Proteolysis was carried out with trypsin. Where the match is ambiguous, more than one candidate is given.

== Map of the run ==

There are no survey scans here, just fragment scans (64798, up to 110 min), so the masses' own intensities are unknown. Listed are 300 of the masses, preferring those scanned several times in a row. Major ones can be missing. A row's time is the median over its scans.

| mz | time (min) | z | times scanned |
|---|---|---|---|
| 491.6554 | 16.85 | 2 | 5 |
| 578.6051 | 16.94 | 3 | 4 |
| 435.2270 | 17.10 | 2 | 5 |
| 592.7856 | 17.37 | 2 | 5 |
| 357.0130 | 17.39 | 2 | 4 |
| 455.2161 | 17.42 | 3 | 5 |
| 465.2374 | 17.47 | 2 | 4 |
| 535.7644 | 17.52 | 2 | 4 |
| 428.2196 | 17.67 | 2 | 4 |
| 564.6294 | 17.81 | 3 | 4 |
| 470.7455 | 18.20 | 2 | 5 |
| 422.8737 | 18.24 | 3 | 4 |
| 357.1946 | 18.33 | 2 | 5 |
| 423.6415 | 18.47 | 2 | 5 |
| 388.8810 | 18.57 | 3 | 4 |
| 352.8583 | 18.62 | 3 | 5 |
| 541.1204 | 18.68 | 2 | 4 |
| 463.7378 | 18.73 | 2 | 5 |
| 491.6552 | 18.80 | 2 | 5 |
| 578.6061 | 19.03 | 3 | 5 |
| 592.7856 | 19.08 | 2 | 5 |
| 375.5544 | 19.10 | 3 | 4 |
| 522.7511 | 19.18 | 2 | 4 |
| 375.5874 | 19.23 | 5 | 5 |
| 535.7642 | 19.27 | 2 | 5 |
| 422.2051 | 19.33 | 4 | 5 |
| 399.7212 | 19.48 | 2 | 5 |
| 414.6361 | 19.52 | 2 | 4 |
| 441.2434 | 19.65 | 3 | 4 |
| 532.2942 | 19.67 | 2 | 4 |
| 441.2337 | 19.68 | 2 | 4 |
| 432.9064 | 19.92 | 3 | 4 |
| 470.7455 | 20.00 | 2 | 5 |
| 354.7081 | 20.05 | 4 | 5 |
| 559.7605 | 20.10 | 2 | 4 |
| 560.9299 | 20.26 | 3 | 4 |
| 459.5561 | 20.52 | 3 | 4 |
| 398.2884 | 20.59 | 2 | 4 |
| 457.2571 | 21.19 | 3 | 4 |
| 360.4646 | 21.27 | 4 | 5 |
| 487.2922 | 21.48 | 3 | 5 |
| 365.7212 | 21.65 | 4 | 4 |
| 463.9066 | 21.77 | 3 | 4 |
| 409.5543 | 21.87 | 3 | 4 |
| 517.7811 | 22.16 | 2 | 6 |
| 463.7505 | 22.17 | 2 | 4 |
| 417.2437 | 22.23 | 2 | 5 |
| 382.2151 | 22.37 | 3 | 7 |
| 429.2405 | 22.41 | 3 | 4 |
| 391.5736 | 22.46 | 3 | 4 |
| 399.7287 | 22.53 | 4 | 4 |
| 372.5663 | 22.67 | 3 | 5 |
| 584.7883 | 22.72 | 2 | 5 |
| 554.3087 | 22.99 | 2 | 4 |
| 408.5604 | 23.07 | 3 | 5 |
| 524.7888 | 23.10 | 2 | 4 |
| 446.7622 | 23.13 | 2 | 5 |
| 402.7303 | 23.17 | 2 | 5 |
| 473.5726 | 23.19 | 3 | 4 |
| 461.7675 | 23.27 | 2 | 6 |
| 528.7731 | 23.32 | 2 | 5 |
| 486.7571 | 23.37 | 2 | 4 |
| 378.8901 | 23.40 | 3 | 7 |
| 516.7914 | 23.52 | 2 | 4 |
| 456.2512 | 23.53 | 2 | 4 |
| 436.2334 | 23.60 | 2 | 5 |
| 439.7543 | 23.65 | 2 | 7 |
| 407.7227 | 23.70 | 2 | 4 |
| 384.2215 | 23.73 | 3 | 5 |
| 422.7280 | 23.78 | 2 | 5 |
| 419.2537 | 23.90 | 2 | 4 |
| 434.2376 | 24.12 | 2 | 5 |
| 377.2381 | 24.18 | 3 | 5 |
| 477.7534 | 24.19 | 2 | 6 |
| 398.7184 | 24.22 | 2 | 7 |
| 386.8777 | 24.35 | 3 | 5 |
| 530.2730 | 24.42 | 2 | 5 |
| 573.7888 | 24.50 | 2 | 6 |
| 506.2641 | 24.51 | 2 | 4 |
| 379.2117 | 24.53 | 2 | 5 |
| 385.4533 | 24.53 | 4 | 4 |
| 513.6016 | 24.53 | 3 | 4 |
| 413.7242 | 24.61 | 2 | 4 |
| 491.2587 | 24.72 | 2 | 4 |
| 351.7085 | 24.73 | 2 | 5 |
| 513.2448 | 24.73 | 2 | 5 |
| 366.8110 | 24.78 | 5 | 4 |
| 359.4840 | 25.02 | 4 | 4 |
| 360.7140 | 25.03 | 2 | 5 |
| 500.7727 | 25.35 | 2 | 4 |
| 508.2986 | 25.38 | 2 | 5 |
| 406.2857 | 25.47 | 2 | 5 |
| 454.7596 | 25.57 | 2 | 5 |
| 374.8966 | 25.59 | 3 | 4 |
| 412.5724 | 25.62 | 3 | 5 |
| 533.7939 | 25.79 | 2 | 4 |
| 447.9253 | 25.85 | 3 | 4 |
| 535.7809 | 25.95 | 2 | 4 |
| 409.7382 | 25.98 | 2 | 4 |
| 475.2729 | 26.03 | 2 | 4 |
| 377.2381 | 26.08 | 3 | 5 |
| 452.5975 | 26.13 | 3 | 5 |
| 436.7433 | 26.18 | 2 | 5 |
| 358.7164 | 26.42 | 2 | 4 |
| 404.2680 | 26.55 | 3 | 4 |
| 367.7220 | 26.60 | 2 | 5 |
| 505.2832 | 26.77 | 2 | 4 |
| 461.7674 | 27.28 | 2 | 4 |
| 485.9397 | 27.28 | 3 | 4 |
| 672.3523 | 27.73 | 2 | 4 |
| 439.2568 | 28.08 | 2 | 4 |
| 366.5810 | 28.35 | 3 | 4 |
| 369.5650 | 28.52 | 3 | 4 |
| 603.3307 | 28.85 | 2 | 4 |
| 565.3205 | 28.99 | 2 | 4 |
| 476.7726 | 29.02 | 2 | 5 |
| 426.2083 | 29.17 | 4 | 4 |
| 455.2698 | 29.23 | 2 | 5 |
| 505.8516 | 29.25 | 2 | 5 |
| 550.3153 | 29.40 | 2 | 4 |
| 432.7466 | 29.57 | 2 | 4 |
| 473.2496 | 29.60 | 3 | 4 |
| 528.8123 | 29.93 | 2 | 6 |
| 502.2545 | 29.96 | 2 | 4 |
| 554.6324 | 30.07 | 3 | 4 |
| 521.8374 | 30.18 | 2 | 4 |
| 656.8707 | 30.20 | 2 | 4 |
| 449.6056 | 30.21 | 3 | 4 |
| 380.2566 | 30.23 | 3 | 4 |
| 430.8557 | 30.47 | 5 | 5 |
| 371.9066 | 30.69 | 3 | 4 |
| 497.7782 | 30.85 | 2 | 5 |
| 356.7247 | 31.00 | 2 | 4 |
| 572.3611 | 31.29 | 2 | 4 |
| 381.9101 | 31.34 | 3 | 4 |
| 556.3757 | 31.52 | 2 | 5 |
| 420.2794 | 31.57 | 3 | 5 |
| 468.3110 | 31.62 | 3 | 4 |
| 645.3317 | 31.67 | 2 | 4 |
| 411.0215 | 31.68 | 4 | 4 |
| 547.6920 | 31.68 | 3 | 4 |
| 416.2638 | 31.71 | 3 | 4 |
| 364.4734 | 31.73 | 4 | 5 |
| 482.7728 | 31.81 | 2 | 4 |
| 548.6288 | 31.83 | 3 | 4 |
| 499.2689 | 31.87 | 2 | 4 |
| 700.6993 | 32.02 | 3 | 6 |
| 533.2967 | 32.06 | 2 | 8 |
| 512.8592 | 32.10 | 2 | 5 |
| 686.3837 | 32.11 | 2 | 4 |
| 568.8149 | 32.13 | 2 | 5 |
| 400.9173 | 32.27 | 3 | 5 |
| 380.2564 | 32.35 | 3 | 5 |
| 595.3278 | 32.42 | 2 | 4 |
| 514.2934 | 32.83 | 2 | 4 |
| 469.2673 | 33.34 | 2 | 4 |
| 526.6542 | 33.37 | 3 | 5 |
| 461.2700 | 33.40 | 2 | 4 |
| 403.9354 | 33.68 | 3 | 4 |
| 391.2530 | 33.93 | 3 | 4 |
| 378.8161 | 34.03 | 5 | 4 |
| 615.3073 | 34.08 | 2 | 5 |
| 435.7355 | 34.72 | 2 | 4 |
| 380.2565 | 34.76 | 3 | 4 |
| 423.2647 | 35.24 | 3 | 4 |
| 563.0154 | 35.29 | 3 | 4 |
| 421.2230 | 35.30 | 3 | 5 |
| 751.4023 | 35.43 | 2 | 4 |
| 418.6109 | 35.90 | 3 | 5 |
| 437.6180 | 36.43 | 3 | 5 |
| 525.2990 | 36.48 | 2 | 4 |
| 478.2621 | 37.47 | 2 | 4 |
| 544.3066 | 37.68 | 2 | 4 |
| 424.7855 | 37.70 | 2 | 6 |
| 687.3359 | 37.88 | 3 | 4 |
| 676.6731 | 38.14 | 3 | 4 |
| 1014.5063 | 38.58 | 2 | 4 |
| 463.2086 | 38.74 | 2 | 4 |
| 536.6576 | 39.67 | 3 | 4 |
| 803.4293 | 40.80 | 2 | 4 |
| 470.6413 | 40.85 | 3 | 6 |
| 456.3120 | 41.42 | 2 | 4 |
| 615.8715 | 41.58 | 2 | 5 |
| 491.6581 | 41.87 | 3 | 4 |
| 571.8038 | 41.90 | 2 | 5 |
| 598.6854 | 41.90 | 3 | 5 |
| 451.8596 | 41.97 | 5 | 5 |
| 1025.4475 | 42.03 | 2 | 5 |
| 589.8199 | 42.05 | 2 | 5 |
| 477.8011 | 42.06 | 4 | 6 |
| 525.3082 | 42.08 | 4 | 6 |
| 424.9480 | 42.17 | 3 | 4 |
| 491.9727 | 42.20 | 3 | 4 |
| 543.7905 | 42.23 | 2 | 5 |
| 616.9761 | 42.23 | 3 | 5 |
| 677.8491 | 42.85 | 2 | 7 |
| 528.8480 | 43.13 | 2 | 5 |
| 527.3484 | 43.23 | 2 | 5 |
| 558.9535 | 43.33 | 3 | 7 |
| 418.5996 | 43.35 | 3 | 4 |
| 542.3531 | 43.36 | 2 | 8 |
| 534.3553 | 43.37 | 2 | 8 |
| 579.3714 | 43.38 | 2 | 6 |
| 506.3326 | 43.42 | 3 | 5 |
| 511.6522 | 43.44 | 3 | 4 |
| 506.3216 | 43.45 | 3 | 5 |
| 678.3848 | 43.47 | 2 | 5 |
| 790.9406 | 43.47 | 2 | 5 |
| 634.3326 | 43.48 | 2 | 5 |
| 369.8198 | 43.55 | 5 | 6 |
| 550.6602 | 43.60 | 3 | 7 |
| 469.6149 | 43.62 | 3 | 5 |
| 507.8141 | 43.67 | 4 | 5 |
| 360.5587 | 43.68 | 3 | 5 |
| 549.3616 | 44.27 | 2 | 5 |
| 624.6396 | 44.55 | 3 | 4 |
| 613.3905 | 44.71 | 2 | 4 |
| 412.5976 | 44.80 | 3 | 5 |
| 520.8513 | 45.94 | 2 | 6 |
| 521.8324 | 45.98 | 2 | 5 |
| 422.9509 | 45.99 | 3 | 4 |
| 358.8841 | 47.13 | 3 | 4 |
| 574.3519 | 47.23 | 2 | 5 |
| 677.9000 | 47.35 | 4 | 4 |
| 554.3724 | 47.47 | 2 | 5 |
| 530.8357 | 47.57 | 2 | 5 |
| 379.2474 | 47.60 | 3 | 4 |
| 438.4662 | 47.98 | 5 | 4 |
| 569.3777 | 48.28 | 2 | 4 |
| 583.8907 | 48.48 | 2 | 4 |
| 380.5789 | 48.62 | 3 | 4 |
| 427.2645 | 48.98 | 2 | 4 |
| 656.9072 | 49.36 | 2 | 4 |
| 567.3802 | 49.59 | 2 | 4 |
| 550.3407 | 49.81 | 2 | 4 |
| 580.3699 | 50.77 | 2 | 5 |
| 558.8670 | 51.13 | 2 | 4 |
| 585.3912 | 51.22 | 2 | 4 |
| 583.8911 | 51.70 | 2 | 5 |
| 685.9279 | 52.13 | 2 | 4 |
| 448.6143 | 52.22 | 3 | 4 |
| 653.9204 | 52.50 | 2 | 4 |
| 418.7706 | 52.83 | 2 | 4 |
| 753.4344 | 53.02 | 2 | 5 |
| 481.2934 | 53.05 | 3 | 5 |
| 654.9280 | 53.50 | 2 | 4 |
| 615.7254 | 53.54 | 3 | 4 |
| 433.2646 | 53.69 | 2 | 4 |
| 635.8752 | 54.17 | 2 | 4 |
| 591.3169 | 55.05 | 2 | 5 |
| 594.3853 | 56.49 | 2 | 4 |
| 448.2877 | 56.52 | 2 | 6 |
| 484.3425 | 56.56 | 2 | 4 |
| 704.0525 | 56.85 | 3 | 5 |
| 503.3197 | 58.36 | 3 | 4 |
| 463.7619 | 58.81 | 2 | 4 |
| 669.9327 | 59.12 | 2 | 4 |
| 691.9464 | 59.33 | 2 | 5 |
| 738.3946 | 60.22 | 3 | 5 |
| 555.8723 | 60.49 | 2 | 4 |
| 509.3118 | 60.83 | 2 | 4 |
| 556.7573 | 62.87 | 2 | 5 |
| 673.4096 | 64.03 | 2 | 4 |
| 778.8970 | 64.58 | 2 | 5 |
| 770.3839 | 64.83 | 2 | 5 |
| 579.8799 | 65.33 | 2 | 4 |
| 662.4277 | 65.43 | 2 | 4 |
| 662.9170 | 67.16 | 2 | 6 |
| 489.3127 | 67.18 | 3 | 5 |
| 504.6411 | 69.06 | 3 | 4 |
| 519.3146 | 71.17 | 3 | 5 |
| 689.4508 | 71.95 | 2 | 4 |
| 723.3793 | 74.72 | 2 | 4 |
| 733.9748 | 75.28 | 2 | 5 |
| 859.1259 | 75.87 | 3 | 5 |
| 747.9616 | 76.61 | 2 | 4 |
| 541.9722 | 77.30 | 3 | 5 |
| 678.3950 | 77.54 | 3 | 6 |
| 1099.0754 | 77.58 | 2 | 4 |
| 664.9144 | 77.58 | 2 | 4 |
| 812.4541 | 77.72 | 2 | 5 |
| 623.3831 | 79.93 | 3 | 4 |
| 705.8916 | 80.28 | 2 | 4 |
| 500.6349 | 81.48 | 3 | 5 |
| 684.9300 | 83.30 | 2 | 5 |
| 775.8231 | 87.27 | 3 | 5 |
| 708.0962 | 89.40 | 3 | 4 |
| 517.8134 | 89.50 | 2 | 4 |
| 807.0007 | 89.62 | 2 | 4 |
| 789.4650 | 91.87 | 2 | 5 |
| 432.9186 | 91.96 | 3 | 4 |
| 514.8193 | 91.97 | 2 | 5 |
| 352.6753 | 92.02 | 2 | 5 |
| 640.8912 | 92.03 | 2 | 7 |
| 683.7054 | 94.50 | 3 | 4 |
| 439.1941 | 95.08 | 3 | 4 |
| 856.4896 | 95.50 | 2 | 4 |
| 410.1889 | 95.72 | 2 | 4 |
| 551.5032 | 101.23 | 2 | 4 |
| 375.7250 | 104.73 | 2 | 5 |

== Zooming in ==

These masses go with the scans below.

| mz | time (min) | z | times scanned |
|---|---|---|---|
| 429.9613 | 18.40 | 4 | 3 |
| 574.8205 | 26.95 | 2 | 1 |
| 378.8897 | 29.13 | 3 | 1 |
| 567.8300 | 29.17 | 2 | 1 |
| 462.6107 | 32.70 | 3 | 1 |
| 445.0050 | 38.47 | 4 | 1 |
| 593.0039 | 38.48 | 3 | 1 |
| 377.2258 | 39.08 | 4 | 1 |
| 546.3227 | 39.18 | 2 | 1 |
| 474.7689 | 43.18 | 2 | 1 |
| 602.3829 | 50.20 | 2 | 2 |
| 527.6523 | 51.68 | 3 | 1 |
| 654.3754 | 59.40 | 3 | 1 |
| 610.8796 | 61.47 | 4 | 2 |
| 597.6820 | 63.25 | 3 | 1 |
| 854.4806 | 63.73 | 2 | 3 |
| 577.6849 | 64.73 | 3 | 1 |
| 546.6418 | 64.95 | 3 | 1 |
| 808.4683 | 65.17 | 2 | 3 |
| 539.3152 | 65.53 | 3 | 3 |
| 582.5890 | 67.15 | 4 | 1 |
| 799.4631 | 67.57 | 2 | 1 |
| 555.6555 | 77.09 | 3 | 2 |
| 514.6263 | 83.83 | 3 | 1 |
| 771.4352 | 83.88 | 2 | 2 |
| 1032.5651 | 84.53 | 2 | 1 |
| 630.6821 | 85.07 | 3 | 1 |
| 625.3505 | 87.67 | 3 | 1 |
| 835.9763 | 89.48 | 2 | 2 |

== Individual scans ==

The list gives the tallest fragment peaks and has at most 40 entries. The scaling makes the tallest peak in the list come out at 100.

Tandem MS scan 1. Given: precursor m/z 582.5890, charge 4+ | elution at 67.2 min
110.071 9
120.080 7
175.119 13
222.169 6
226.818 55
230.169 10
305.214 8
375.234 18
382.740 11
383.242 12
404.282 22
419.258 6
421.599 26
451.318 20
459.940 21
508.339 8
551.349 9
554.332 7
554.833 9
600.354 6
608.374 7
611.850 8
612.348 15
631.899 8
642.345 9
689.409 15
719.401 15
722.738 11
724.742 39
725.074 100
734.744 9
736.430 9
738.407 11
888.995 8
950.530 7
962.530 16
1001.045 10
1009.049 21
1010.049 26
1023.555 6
Marked peaks: y1 175.12 | y3 375.23 | y8++ 631.90 | y8+++ 421.60 | y9++ 689.41 | y9+++ 459.94 | y13++ 889.00 | y14++ 962.53 | b1 404.28 | b2 551.35 | b3 608.37 | b4 736.43 | b6 950.53 | y10-NH3++ 738.41 | b4-NH3 719.40 | F immonium 120.08 | tag ion 305.21
Hits:
1. (tmtpro)-VFGQVDDAK(tmtpro)LRDLSR	99%

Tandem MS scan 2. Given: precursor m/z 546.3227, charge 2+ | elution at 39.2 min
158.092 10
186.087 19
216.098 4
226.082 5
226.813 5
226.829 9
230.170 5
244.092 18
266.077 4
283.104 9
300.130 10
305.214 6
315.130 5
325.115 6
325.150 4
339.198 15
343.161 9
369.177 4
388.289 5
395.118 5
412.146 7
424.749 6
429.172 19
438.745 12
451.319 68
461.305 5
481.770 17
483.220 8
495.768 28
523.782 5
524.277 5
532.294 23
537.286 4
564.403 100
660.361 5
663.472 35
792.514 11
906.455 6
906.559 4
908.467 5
Marked peaks: y1 451.32 | y2 564.40 | y3 663.47 | y4 792.51 | y5 906.56 | b2 186.09 | b3 300.13 | b4 429.17 | b3-NH3 283.10 | b4-NH3 412.15 | a2 158.09 | int. NE-CO 216.10 | int. NE-H2O 226.08 | int. NE 244.09 | int. ANE 315.13 | int. NEV-H2O 325.15 | int. NEV 343.16 | tag ion 305.21
Hits:
1. NANEVLK(tmtpro)	99%

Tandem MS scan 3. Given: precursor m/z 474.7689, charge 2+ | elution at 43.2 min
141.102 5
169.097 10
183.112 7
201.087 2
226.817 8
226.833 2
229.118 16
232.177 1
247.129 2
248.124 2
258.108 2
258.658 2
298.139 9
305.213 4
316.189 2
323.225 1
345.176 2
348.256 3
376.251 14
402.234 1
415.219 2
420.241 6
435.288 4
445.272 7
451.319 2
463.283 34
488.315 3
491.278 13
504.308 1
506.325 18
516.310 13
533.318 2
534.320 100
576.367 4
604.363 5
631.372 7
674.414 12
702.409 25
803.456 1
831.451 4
Marked peaks: y2 247.13 | y4 415.22 | b1 376.25 | b2 463.28 | b3 534.32 | b4 631.37 | b5 702.41 | b6 831.45 | y2-H2O 229.12 | b2-H2O 445.27 | b3-H2O 516.31 | a1 348.26 | a2 435.29 | a3 506.33 | a5 674.41 | a6 803.46 | int. AP-CO 141.10 | int. AP 169.10 | int. AE 201.09 | int. PAE 298.14 | tag ion 305.21
Hits:
1. (tmtpro)-ASAPAEV	99%

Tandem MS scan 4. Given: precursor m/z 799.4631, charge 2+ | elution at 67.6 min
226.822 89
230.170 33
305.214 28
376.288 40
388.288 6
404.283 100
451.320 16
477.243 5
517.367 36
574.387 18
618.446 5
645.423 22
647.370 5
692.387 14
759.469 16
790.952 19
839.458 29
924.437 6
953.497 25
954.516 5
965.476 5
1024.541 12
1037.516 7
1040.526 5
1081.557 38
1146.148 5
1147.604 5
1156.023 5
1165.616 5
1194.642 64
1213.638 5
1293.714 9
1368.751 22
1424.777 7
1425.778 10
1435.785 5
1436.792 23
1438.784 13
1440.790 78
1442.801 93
Marked peaks: y1 451.32 | y4 692.39 | y5 839.46 | y6 953.50 | y7 1024.54 | y8 1081.56 | y9 1194.64 | b1 404.28 | b2 517.37 | b3 574.39 | b4 645.42 | b5 759.47 | b9 1147.60 | a1 376.29 | parent-NH3++ 790.95 | tag ion 305.21
Hits:
1. (tmtpro)-VLGANFD(-h2o)GSK(tmtpro)	60%
2. (tmtpro)-VLGANFDGS(-h2o)K(tmtpro)	30%
Same sequence; the site is what is uncertain.

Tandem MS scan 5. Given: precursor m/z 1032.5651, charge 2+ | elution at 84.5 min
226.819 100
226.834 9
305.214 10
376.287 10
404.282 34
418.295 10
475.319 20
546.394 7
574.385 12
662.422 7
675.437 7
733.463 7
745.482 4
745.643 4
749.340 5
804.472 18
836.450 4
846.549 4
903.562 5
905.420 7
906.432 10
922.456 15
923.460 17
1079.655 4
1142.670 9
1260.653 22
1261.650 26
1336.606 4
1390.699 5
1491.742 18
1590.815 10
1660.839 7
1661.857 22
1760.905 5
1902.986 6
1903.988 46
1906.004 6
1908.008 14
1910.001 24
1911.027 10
Marked peaks: y7 922.46 | y10 1260.65 | y14 1660.84 | b1 404.28 | b2 475.32 | b3 574.39 | b4 675.44 | b5 804.47 | b8 1142.67 | y7-NH3 905.42 | a1 376.29 | a3 546.39 | tag ion 305.21 | y7 iso1 923.46 | y10 iso1 1261.65
Hits:
1. (tmtpro)-VAVTEPLQPGPYFWR	90%

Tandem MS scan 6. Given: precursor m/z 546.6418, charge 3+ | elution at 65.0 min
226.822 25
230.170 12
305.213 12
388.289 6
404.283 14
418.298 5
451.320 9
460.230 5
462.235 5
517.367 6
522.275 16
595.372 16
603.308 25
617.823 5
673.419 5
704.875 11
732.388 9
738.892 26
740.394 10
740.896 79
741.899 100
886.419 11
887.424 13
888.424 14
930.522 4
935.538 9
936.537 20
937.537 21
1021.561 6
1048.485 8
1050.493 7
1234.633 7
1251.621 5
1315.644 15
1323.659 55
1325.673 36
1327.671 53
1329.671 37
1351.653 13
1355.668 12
Marked peaks: y1 451.32 | y3 595.37 | y4 732.39 | y9 1234.63 | y9++ 617.82 | b1 404.28 | b2 517.37 | tag ion 305.21
Hits:
1. (tmtpro)-VLGANFDGSK(tmtpro) with a sodium ion in place of a proton (+21.982 Da); the site is not settled	40%
2. something else	60%

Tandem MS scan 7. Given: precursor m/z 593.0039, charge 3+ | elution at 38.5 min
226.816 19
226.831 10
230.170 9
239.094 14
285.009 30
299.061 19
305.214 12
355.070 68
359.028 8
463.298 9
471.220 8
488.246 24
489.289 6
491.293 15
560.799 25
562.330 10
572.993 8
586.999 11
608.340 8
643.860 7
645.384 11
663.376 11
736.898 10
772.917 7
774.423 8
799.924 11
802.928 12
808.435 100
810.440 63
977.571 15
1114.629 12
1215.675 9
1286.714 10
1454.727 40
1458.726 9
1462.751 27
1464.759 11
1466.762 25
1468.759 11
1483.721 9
Marked peaks: y4 488.25 | y6 977.57 | y6++ 489.29 | y7 1114.63 | y8 1215.68 | y8++ 608.34 | y9 1286.71 | y9++ 643.86 | b1 491.29 | b2 562.33 | b3 663.38 | b6++ 645.38 | y4-NH3 471.22 | a1 463.30 | parent-H2O+++ 587.00 | tag ion 305.21
Hits:
1. (tmtpro)-WATHGK(tmtpro)PSER	99%

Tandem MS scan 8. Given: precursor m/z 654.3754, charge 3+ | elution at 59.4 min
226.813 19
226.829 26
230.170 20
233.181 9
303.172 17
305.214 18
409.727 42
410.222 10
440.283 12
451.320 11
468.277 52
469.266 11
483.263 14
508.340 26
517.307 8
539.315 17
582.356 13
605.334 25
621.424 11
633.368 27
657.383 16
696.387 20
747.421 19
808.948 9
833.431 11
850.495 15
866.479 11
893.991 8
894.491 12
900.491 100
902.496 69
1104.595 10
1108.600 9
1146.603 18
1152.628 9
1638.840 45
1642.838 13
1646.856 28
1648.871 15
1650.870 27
Marked peaks: y5 517.31 | y8 833.43 | y9++ 633.37 | y11++ 747.42 | b1 468.28 | b3 696.39 | b6++ 657.38 | b9++ 808.95 | a1 440.28 | tag ion 305.21
Hits:
1. (tmtpro)-YLDK(tmtpro)GQMATIGR	99%

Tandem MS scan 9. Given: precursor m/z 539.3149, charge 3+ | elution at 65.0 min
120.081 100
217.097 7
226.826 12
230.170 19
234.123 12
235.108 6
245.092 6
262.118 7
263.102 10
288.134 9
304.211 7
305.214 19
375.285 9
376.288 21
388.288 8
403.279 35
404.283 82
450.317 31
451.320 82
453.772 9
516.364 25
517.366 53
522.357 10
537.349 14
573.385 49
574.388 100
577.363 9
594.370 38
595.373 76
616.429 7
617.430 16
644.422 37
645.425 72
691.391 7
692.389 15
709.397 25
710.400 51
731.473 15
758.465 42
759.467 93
Marked peaks: y1 451.32 | y3 595.37 | y4 710.40 | b1 404.28 | b2 517.37 | b3 574.39 | b4 645.43 | b5 759.47 | y3-H2O 577.36 | y4-H2O 692.39 | a1 376.29 | a4 617.43 | a5 731.47 | int. NF-CO 234.12 | int. FD-CO 235.11 | int. NF 262.12 | int. FD 263.10 | F immonium 120.08 | tag ion 305.21
Hits:
1. (tmtpro)-VLGANFDGSK(tmtpro)	99%

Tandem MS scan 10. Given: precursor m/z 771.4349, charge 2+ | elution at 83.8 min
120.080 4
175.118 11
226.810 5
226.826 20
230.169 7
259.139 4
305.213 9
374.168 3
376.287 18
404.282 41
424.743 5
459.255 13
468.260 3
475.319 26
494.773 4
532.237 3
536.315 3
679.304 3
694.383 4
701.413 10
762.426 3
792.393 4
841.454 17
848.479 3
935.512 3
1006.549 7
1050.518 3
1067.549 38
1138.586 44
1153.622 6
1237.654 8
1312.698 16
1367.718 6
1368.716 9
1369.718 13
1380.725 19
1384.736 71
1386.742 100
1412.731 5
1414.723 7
Marked peaks: y1 175.12 | y4 536.32 | y6 694.38 | y7 841.45 | y9 1067.55 | y10 1138.59 | b1 404.28 | b2 475.32 | b4 701.41 | b5 848.48 | b6 935.51 | b7 1006.55 | b8 1153.62 | y2-NH3 259.14 | y9-NH3 1050.52 | a1 376.29 | parent-H2O++ 762.43 | int. PEF 374.17 | int. PEFSA 532.24 | int. PEFSAF 679.30 | F immonium 120.08 | tag ion 305.21
Hits:
1. (tmtpro)-VAPEFSAFLTR	99%

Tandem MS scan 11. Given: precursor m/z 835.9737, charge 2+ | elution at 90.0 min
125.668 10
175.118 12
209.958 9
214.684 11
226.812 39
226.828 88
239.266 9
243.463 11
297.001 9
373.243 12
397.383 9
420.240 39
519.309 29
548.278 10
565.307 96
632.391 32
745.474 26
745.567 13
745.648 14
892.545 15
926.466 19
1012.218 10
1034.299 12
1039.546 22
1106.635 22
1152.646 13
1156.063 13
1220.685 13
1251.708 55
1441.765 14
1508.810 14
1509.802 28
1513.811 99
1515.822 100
Marked peaks: y1 175.12 | y4 565.31 | y7 926.47 | y8 1039.55 | y9 1152.65 | y10 1251.71 | b1 420.24 | b2 519.31 | b3 632.39 | b4 745.47 | b5 892.55 | b7 1106.64 | b8 1220.69 | y4-NH3 548.28
Hits:
1. (tmtpro)-DVLLFVDNIYR	99%

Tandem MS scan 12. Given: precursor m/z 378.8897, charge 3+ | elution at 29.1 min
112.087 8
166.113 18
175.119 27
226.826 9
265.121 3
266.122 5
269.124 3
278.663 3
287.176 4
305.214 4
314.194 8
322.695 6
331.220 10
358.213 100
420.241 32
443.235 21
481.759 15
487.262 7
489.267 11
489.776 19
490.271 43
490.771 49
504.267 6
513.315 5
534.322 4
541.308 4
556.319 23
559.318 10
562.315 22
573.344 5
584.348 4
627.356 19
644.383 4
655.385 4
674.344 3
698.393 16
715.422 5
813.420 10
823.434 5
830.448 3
Marked peaks: y1 175.12 | y2 331.22 | y2++ 166.11 | y4 573.34 | y4++ 287.18 | y5 644.38 | y5++ 322.70 | y6 715.42 | y6++ 358.21 | b1 420.24 | b3 562.32 | y2-NH3 314.19 | y3-NH3 443.24 | y4-NH3 556.32 | y4-NH3++ 278.66 | y5-NH3 627.36 | y6-NH3 698.39 | a3 534.32 | R-NH3 immonium 112.09 | tag ion 305.21
Hits:
1. (tmtpro)-DAALERR	99%

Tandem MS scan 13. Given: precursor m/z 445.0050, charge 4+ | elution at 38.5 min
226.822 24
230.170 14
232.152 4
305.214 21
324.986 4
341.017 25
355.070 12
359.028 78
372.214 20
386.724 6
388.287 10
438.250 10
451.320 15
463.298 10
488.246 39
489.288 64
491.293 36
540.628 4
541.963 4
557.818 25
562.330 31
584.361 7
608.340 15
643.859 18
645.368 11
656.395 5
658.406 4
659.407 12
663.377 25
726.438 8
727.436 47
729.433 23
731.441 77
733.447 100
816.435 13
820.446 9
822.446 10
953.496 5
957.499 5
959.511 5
Same neutral mass as scan 7, in a different charge state and at about the same time. Shared peaks include that scan's b1, b2, b3, y4, y6++, y8++ and y9++.
Marked peaks: y4 488.25 | y6++ 489.29 | y7++ 557.82 | y7+++ 372.21 | y8++ 608.34 | y9++ 643.86 | b1 491.29 | b2 562.33 | b3 663.38 | b3-H2O 645.37 | a1 463.30 | tag ion 305.21
Hits:
1. (tmtpro)-WATHGK(tmtpro)PSER	99%

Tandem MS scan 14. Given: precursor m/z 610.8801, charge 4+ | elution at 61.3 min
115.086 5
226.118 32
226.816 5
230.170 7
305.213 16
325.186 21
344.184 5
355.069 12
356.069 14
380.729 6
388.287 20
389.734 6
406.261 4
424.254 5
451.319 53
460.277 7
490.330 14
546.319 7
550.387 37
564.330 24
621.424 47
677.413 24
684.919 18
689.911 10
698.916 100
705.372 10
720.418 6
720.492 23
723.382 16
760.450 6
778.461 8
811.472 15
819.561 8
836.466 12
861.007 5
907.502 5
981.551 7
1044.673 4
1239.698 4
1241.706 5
Marked peaks: y1 451.32 | y2 550.39 | y3 621.42 | y4 720.49 | y5 819.56 | y7 1044.67 | b1 406.26 | b3 564.33 | b4 677.41 | b5 778.46 | b6 907.50 | b8++ 698.92 | b10++ 811.47 | b11++ 861.01 | b3-H2O 546.32 | b5-H2O 760.45 | b8-H2O++ 689.91 | int. PQ 226.12 | int. PQV 325.19 | int. PQVV 424.25 | int. GK(tmtpro) 490.33 | int. TEGK(tmtpro) 720.42 | tag ion 305.21
Hits:
1. (tmtpro)-TGTLTEGK(tmtpro)PQVVAVK(tmtpro)	99%

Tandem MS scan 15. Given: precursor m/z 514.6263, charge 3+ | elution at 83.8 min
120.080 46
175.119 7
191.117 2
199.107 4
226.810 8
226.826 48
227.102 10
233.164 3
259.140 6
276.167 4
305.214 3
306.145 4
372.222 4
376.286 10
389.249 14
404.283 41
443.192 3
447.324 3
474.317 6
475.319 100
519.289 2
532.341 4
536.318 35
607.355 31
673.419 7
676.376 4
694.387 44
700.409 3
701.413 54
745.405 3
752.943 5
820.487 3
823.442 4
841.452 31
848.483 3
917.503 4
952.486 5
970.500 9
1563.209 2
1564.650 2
Same neutral mass as scan 10, at another charge and at about the same time. Shared peaks include that scan's b1, b2, b4, b5, y1, y4, y6 and y7.
Marked peaks: y1 175.12 | y2 276.17 | y3 389.25 | y4 536.32 | y5 607.36 | y6 694.39 | y7 841.45 | y8 970.50 | b1 404.28 | b2 475.32 | b4 701.41 | b5 848.48 | y2-NH3 259.14 | y3-NH3 372.22 | y4-NH3 519.29 | y6-H2O 676.38 | y7-H2O 823.44 | y8-H2O 952.49 | b6-H2O 917.50 | a1 376.29 | a2 447.32 | a4 673.42 | a5 820.49 | int. PE-CO 199.11 | int. PE 227.10 | int. FSA 306.15 | F immonium 120.08 | tag ion 305.21
Hits:
1. (tmtpro)-VAPEFSAFLTR	99%

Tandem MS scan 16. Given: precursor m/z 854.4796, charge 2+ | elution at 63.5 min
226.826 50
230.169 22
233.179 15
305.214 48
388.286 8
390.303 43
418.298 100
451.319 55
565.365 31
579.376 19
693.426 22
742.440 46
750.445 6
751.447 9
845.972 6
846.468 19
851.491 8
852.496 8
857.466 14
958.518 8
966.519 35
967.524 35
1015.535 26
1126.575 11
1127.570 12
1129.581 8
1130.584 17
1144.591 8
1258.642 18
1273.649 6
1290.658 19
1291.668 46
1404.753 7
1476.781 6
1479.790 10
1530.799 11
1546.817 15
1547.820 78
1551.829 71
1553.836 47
Marked peaks: y1 451.32 | y2 579.38 | y3 742.44 | y4 857.47 | y5 958.52 | y6 1015.54 | y8 1290.66 | b1 418.30 | b2 565.37 | b3 693.43 | b4 750.45 | b5 851.49 | b6 966.52 | b7 1129.58 | y7-NH3 1126.58 | a1 390.30 | parent-NH3++ 845.97 | tag ion 305.21 | b5 iso1 852.50 | b6 iso1 967.52 | y7-NH3 iso1 1127.57
Hits:
1. (tmtpro)-IFQGTDYQK(tmtpro)	99%

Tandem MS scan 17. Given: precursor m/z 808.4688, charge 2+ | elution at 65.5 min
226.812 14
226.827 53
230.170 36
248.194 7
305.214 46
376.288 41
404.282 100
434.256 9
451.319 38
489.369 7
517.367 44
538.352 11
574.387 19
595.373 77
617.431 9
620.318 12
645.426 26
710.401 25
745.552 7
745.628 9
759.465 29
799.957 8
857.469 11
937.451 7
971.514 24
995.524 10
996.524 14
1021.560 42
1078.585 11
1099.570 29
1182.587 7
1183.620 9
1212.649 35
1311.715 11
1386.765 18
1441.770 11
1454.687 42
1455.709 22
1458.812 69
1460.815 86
The same neutral mass as scan 9, at another charge and at about the same time. Shared peaks include scan 9's b1, b2, b3, b4, b5, y1, y3 and y4.
Marked peaks: y1 451.32 | y2 538.35 | y3 595.37 | y4 710.40 | y5 857.47 | y6 971.51 | y8 1099.57 | y9 1212.65 | b1 404.28 | b2 517.37 | b3 574.39 | b4 645.43 | b5 759.47 | b7 1021.56 | b8 1078.59 | a1 376.29 | a2 489.37 | a4 617.43 | parent-NH3++ 799.96 | tag ion 305.21
Hits:
1. (tmtpro)-VLGANFDGSK(tmtpro)	99%

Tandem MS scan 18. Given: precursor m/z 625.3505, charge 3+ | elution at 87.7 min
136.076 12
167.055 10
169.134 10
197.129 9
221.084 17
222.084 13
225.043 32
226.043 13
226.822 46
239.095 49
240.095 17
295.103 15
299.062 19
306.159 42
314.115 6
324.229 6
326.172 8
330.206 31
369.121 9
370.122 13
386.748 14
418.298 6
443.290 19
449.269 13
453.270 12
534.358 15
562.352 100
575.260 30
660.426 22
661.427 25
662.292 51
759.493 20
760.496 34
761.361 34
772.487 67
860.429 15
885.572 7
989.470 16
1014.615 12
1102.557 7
Marked peaks: y2 306.16 | y5 575.26 | y6 662.29 | y7 761.36 | y8 860.43 | y9 989.47 | y10 1102.56 | b2 449.27 | b3 562.35 | b5 772.49 | b6 885.57 | b7 1014.62 | a3 534.36 | int. IPL 324.23 | int. PLLE 453.27
Hits:
1. (tmtpro)-SGIPLLEVVSGPDMR	99%

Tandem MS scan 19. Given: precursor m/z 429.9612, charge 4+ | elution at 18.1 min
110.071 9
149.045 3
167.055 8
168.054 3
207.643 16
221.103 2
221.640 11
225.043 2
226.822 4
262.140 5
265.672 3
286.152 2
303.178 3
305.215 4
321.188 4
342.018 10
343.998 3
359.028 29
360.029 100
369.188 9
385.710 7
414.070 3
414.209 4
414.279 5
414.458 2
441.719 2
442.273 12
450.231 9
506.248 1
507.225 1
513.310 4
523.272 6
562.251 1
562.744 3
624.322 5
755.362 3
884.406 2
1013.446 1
Marked peaks: none
Hits: none found

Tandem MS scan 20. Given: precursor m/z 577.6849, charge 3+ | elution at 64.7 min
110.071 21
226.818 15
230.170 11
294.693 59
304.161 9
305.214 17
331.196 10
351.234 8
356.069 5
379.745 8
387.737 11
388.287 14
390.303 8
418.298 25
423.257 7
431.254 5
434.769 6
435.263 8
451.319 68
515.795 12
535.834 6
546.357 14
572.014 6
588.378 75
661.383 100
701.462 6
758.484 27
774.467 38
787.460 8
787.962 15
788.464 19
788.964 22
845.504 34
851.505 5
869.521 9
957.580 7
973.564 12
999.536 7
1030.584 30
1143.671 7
Marked peaks: y1 451.32 | y2 588.38 | y2++ 294.69 | y3 701.46 | y3++ 351.23 | y4 758.48 | y4++ 379.75 | y6 957.58 | y7++ 535.83 | b1 418.30 | b2 546.36 | b3 661.38 | b4 774.47 | b5 845.50 | b6 973.56 | b7 1030.58 | b8 1143.67 | y5-NH3 869.52 | y5-NH3++ 435.26 | a1 390.30 | parent-NH3+++ 572.01 | H immonium 110.07 | tag ion 305.21
Hits:
1. (tmtpro)-IQDLAQGIHK(tmtpro)	99%

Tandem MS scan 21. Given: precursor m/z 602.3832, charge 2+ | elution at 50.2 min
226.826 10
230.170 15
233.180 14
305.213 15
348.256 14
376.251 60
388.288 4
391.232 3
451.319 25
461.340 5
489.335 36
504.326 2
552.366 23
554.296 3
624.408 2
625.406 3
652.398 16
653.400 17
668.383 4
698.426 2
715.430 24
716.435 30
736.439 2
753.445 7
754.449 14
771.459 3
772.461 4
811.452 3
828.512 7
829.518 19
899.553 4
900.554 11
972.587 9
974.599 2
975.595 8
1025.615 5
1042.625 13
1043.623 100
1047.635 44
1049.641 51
Marked peaks: none
Hits: unidentified

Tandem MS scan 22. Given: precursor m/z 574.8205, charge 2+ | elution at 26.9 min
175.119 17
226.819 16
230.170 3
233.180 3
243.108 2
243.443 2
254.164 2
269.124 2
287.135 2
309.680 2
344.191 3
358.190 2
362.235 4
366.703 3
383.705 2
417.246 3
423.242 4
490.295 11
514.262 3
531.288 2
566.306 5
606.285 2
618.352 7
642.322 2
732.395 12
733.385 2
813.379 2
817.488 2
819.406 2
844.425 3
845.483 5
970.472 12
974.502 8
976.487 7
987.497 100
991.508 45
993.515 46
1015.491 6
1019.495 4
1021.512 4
Marked peaks: y1 175.12 | y3 417.25 | y4 531.29 | b1 362.24 | b2 490.30 | b3 618.35 | b4 732.40 | b5 845.48 | y2-NH3 287.14 | y4-NH3 514.26 | y5-NH3 642.32 | a5 817.49 | parent-NH3++ 566.31
Hits:
1. (tmtpro)-GQQNLER	99%

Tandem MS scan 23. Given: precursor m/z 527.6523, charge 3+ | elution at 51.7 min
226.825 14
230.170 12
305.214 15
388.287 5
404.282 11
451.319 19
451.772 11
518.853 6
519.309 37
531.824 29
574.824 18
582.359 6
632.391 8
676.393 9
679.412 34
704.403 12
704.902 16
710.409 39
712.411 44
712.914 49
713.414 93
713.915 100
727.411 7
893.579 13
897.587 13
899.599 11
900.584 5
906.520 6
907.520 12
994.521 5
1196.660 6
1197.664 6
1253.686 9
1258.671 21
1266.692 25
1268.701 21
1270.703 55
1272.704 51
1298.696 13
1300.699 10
Marked peaks: y1 451.32 | y2 582.36 | y3 679.41 | y6++ 531.82 | b1 404.28 | b2 519.31 | b3 632.39 | b5++ 451.77 | tag ion 305.21
Hits:
1. (tmtpro)-VDLNRPMK(tmtpro)	99%

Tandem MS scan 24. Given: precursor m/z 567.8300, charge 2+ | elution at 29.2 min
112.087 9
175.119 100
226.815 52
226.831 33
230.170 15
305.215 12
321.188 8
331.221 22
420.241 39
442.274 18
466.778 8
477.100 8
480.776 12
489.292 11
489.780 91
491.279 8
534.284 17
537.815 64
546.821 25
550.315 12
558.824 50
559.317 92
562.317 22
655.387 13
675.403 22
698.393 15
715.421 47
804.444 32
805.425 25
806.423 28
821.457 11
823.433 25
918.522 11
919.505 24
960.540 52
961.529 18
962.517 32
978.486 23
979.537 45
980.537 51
The same neutral mass as scan 12, at another charge and at about the same time. The peaks in common include that scan's b1, b3, y1, y2 and y6.
Marked peaks: y1 175.12 | y2 331.22 | y6 715.42 | b1 420.24 | b2 491.28 | b3 562.32 | b4 675.40 | b5 804.44 | b6 960.54 | b6++ 480.78 | y6-NH3 698.39 | parent-H2O++ 558.82 | parent-NH3++ 559.32 | R-NH3 immonium 112.09 | tag ion 305.22
Hits:
1. (tmtpro)-DAALERR	98%

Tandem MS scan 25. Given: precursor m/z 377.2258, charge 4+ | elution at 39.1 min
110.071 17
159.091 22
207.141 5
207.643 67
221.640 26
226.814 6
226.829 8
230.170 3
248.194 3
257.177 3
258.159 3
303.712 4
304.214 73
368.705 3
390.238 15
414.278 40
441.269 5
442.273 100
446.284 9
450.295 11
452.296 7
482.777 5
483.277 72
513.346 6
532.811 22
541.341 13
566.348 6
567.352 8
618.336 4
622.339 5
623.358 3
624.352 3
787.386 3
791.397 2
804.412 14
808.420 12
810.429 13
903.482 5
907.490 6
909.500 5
Marked peaks: y2++ 304.21 | y4++ 390.24 | y5++ 483.28 | y6++ 532.81 | b1 442.27 | b1++ 221.64 | b2 541.34 | a1 414.28 | a2 513.35 | H immonium 110.07 | W immonium 159.09
Hits:
1. (tmtpro)-HVWGDK(tmtpro)R	95%

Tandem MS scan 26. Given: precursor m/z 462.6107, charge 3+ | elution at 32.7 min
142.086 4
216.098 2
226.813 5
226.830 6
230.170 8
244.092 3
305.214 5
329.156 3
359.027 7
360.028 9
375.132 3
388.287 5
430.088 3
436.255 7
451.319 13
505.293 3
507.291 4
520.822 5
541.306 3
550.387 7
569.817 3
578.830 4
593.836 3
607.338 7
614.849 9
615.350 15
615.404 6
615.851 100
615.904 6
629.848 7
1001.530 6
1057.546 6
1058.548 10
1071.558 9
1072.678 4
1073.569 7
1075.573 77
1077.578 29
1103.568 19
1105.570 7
Marked peaks: b1 436.26 | b2 507.29 | b4++ 520.82 | y3-NH3 329.16 | tag ion 305.21
Hits:
1. (tmtpro)-MATK(tmtpro)NGR	90%

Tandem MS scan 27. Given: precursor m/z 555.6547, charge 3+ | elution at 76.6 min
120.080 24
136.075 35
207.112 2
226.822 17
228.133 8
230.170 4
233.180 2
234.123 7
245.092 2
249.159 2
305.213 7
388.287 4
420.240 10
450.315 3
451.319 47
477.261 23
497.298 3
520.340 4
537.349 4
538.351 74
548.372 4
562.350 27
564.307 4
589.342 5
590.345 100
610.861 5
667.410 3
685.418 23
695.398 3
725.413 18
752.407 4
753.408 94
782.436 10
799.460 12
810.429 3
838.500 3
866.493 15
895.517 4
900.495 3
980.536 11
Marked peaks: y1 451.32 | y2 538.35 | y3 685.42 | y4 799.46 | b1 420.24 | b2 477.26 | b3 590.35 | b4 753.41 | b5 866.49 | b6 980.54 | y2-H2O 520.34 | y3-H2O 667.41 | y4-NH3 782.44 | y5-NH3 895.52 | a3 562.35 | a4 725.41 | a5 838.50 | int. LN 228.13 | F immonium 120.08 | Y immonium 136.08 | tag ion 305.21
Hits:
1. (tmtpro)-DGLYLNFSK(tmtpro)	99%

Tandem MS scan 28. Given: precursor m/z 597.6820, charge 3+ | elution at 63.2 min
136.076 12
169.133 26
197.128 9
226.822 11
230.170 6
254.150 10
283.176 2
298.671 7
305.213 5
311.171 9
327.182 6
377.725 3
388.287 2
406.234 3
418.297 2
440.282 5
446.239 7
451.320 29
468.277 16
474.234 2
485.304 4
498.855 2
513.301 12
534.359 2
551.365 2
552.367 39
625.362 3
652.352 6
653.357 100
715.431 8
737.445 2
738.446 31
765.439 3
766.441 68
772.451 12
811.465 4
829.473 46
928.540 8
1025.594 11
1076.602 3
Marked peaks: y1 451.32 | y2 552.37 | y3 715.43 | y4 772.45 | y5 829.47 | y6 928.54 | y7 1025.59 | y7++ 513.30 | b1 468.28 | b3 653.36 | b4 766.44 | b8 1076.60 | y2-H2O 534.36 | y4-H2O++ 377.73 | y5-H2O 811.47 | y5-H2O++ 406.23 | a1 440.28 | a3 625.36 | a4 738.45 | int. PV-CO 169.13 | int. PV 197.13 | int. PVG 254.15 | int. PVGG 311.17 | int. PVGGY 474.23 | Y immonium 136.08 | tag ion 305.21
Hits:
1. (tmtpro)-YQGIPVGGYTK(tmtpro)	99%

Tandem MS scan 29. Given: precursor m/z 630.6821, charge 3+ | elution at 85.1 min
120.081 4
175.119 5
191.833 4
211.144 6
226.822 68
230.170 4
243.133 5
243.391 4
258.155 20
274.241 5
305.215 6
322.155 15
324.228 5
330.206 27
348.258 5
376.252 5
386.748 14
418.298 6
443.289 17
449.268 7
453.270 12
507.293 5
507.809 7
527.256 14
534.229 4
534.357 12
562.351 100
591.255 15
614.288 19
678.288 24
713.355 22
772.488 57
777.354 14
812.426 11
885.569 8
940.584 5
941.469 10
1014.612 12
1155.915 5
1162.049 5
Compared with scan 18, the neutral mass is about 15.99 Da heavier. Shared peaks include that scan's b2, b3, b5, b6 and b7. Shifted by that mass: that scan's y2 to 322.16, y5 to 591.26, y6 to 678.29, y7 to 777.35.
Marked peaks: y1 175.12 | y2 322.16 | y4 534.23 | y5 591.26 | y6 678.29 | y7 777.35 | b2 449.27 | b3 562.35 | b5 772.49 | b6 885.57 | b7 1014.61 | y2-CH4SO 258.16 | y5-CH4SO 527.26 | y6-CH4SO 614.29 | y7-CH4SO 713.36 | y8-CH4SO 812.43 | y9-CH4SO 941.47 | a3 534.36 | int. IP 211.14 | int. LE 243.13 | int. IPL 324.23 | int. PLLE 453.27 | tag ion 305.22
Hits:
1. (tmtpro)-SGIPLLEVVSGPDM(ox)R	99%

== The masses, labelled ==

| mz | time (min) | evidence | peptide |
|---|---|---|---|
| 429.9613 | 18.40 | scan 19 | unknown |
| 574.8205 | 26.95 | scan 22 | (tmtpro)-GQQNLER |
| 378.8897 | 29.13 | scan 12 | (tmtpro)-DAALERR |
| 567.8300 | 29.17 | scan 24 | (tmtpro)-DAALERR |
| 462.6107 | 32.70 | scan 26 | (tmtpro)-MATK(tmtpro)NGR |
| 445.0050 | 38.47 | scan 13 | (tmtpro)-WATHGK(tmtpro)PSER |
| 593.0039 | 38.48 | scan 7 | (tmtpro)-WATHGK(tmtpro)PSER |
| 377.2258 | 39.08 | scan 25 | (tmtpro)-HVWGDK(tmtpro)R |
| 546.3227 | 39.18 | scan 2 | NANEVLK(tmtpro) |
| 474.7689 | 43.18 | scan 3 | (tmtpro)-ASAPAEV |
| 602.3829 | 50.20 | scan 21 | unknown |
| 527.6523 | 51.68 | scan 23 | (tmtpro)-VDLNRPMK(tmtpro) |
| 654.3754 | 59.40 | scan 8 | (tmtpro)-YLDK(tmtpro)GQMATIGR |
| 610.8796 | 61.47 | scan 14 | (tmtpro)-TGTLTEGK(tmtpro)PQVVAVK(tmtpro) |
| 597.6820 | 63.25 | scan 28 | (tmtpro)-YQGIPVGGYTK(tmtpro) |
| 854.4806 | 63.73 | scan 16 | (tmtpro)-IFQGTDYQK(tmtpro) |
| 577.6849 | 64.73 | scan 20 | (tmtpro)-IQDLAQGIHK(tmtpro) |
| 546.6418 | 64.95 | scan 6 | (tmtpro)-VLGANFDGSK(tmtpro) plus a sodium ion in place of a proton (+21.982 Da), site not determined (only a guess) |
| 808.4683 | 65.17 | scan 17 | (tmtpro)-VLGANFDGSK(tmtpro) |
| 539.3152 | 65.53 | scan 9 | (tmtpro)-VLGANFDGSK(tmtpro) |
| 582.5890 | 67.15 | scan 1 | (tmtpro)-VFGQVDDAK(tmtpro)LRDLSR |
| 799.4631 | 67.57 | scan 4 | (tmtpro)-VLGANFD(-h2o)GSK(tmtpro) (site uncertain) |
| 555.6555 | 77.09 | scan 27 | (tmtpro)-DGLYLNFSK(tmtpro) |
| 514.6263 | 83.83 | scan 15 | (tmtpro)-VAPEFSAFLTR |
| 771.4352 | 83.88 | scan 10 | (tmtpro)-VAPEFSAFLTR |
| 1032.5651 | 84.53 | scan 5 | (tmtpro)-VAVTEPLQPGPYFWR |
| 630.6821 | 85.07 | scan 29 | (tmtpro)-SGIPLLEVVSGPDM(ox)R |
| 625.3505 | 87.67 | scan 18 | (tmtpro)-SGIPLLEVVSGPDMR |
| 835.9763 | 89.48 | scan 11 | (tmtpro)-DVLLFVDNIYR |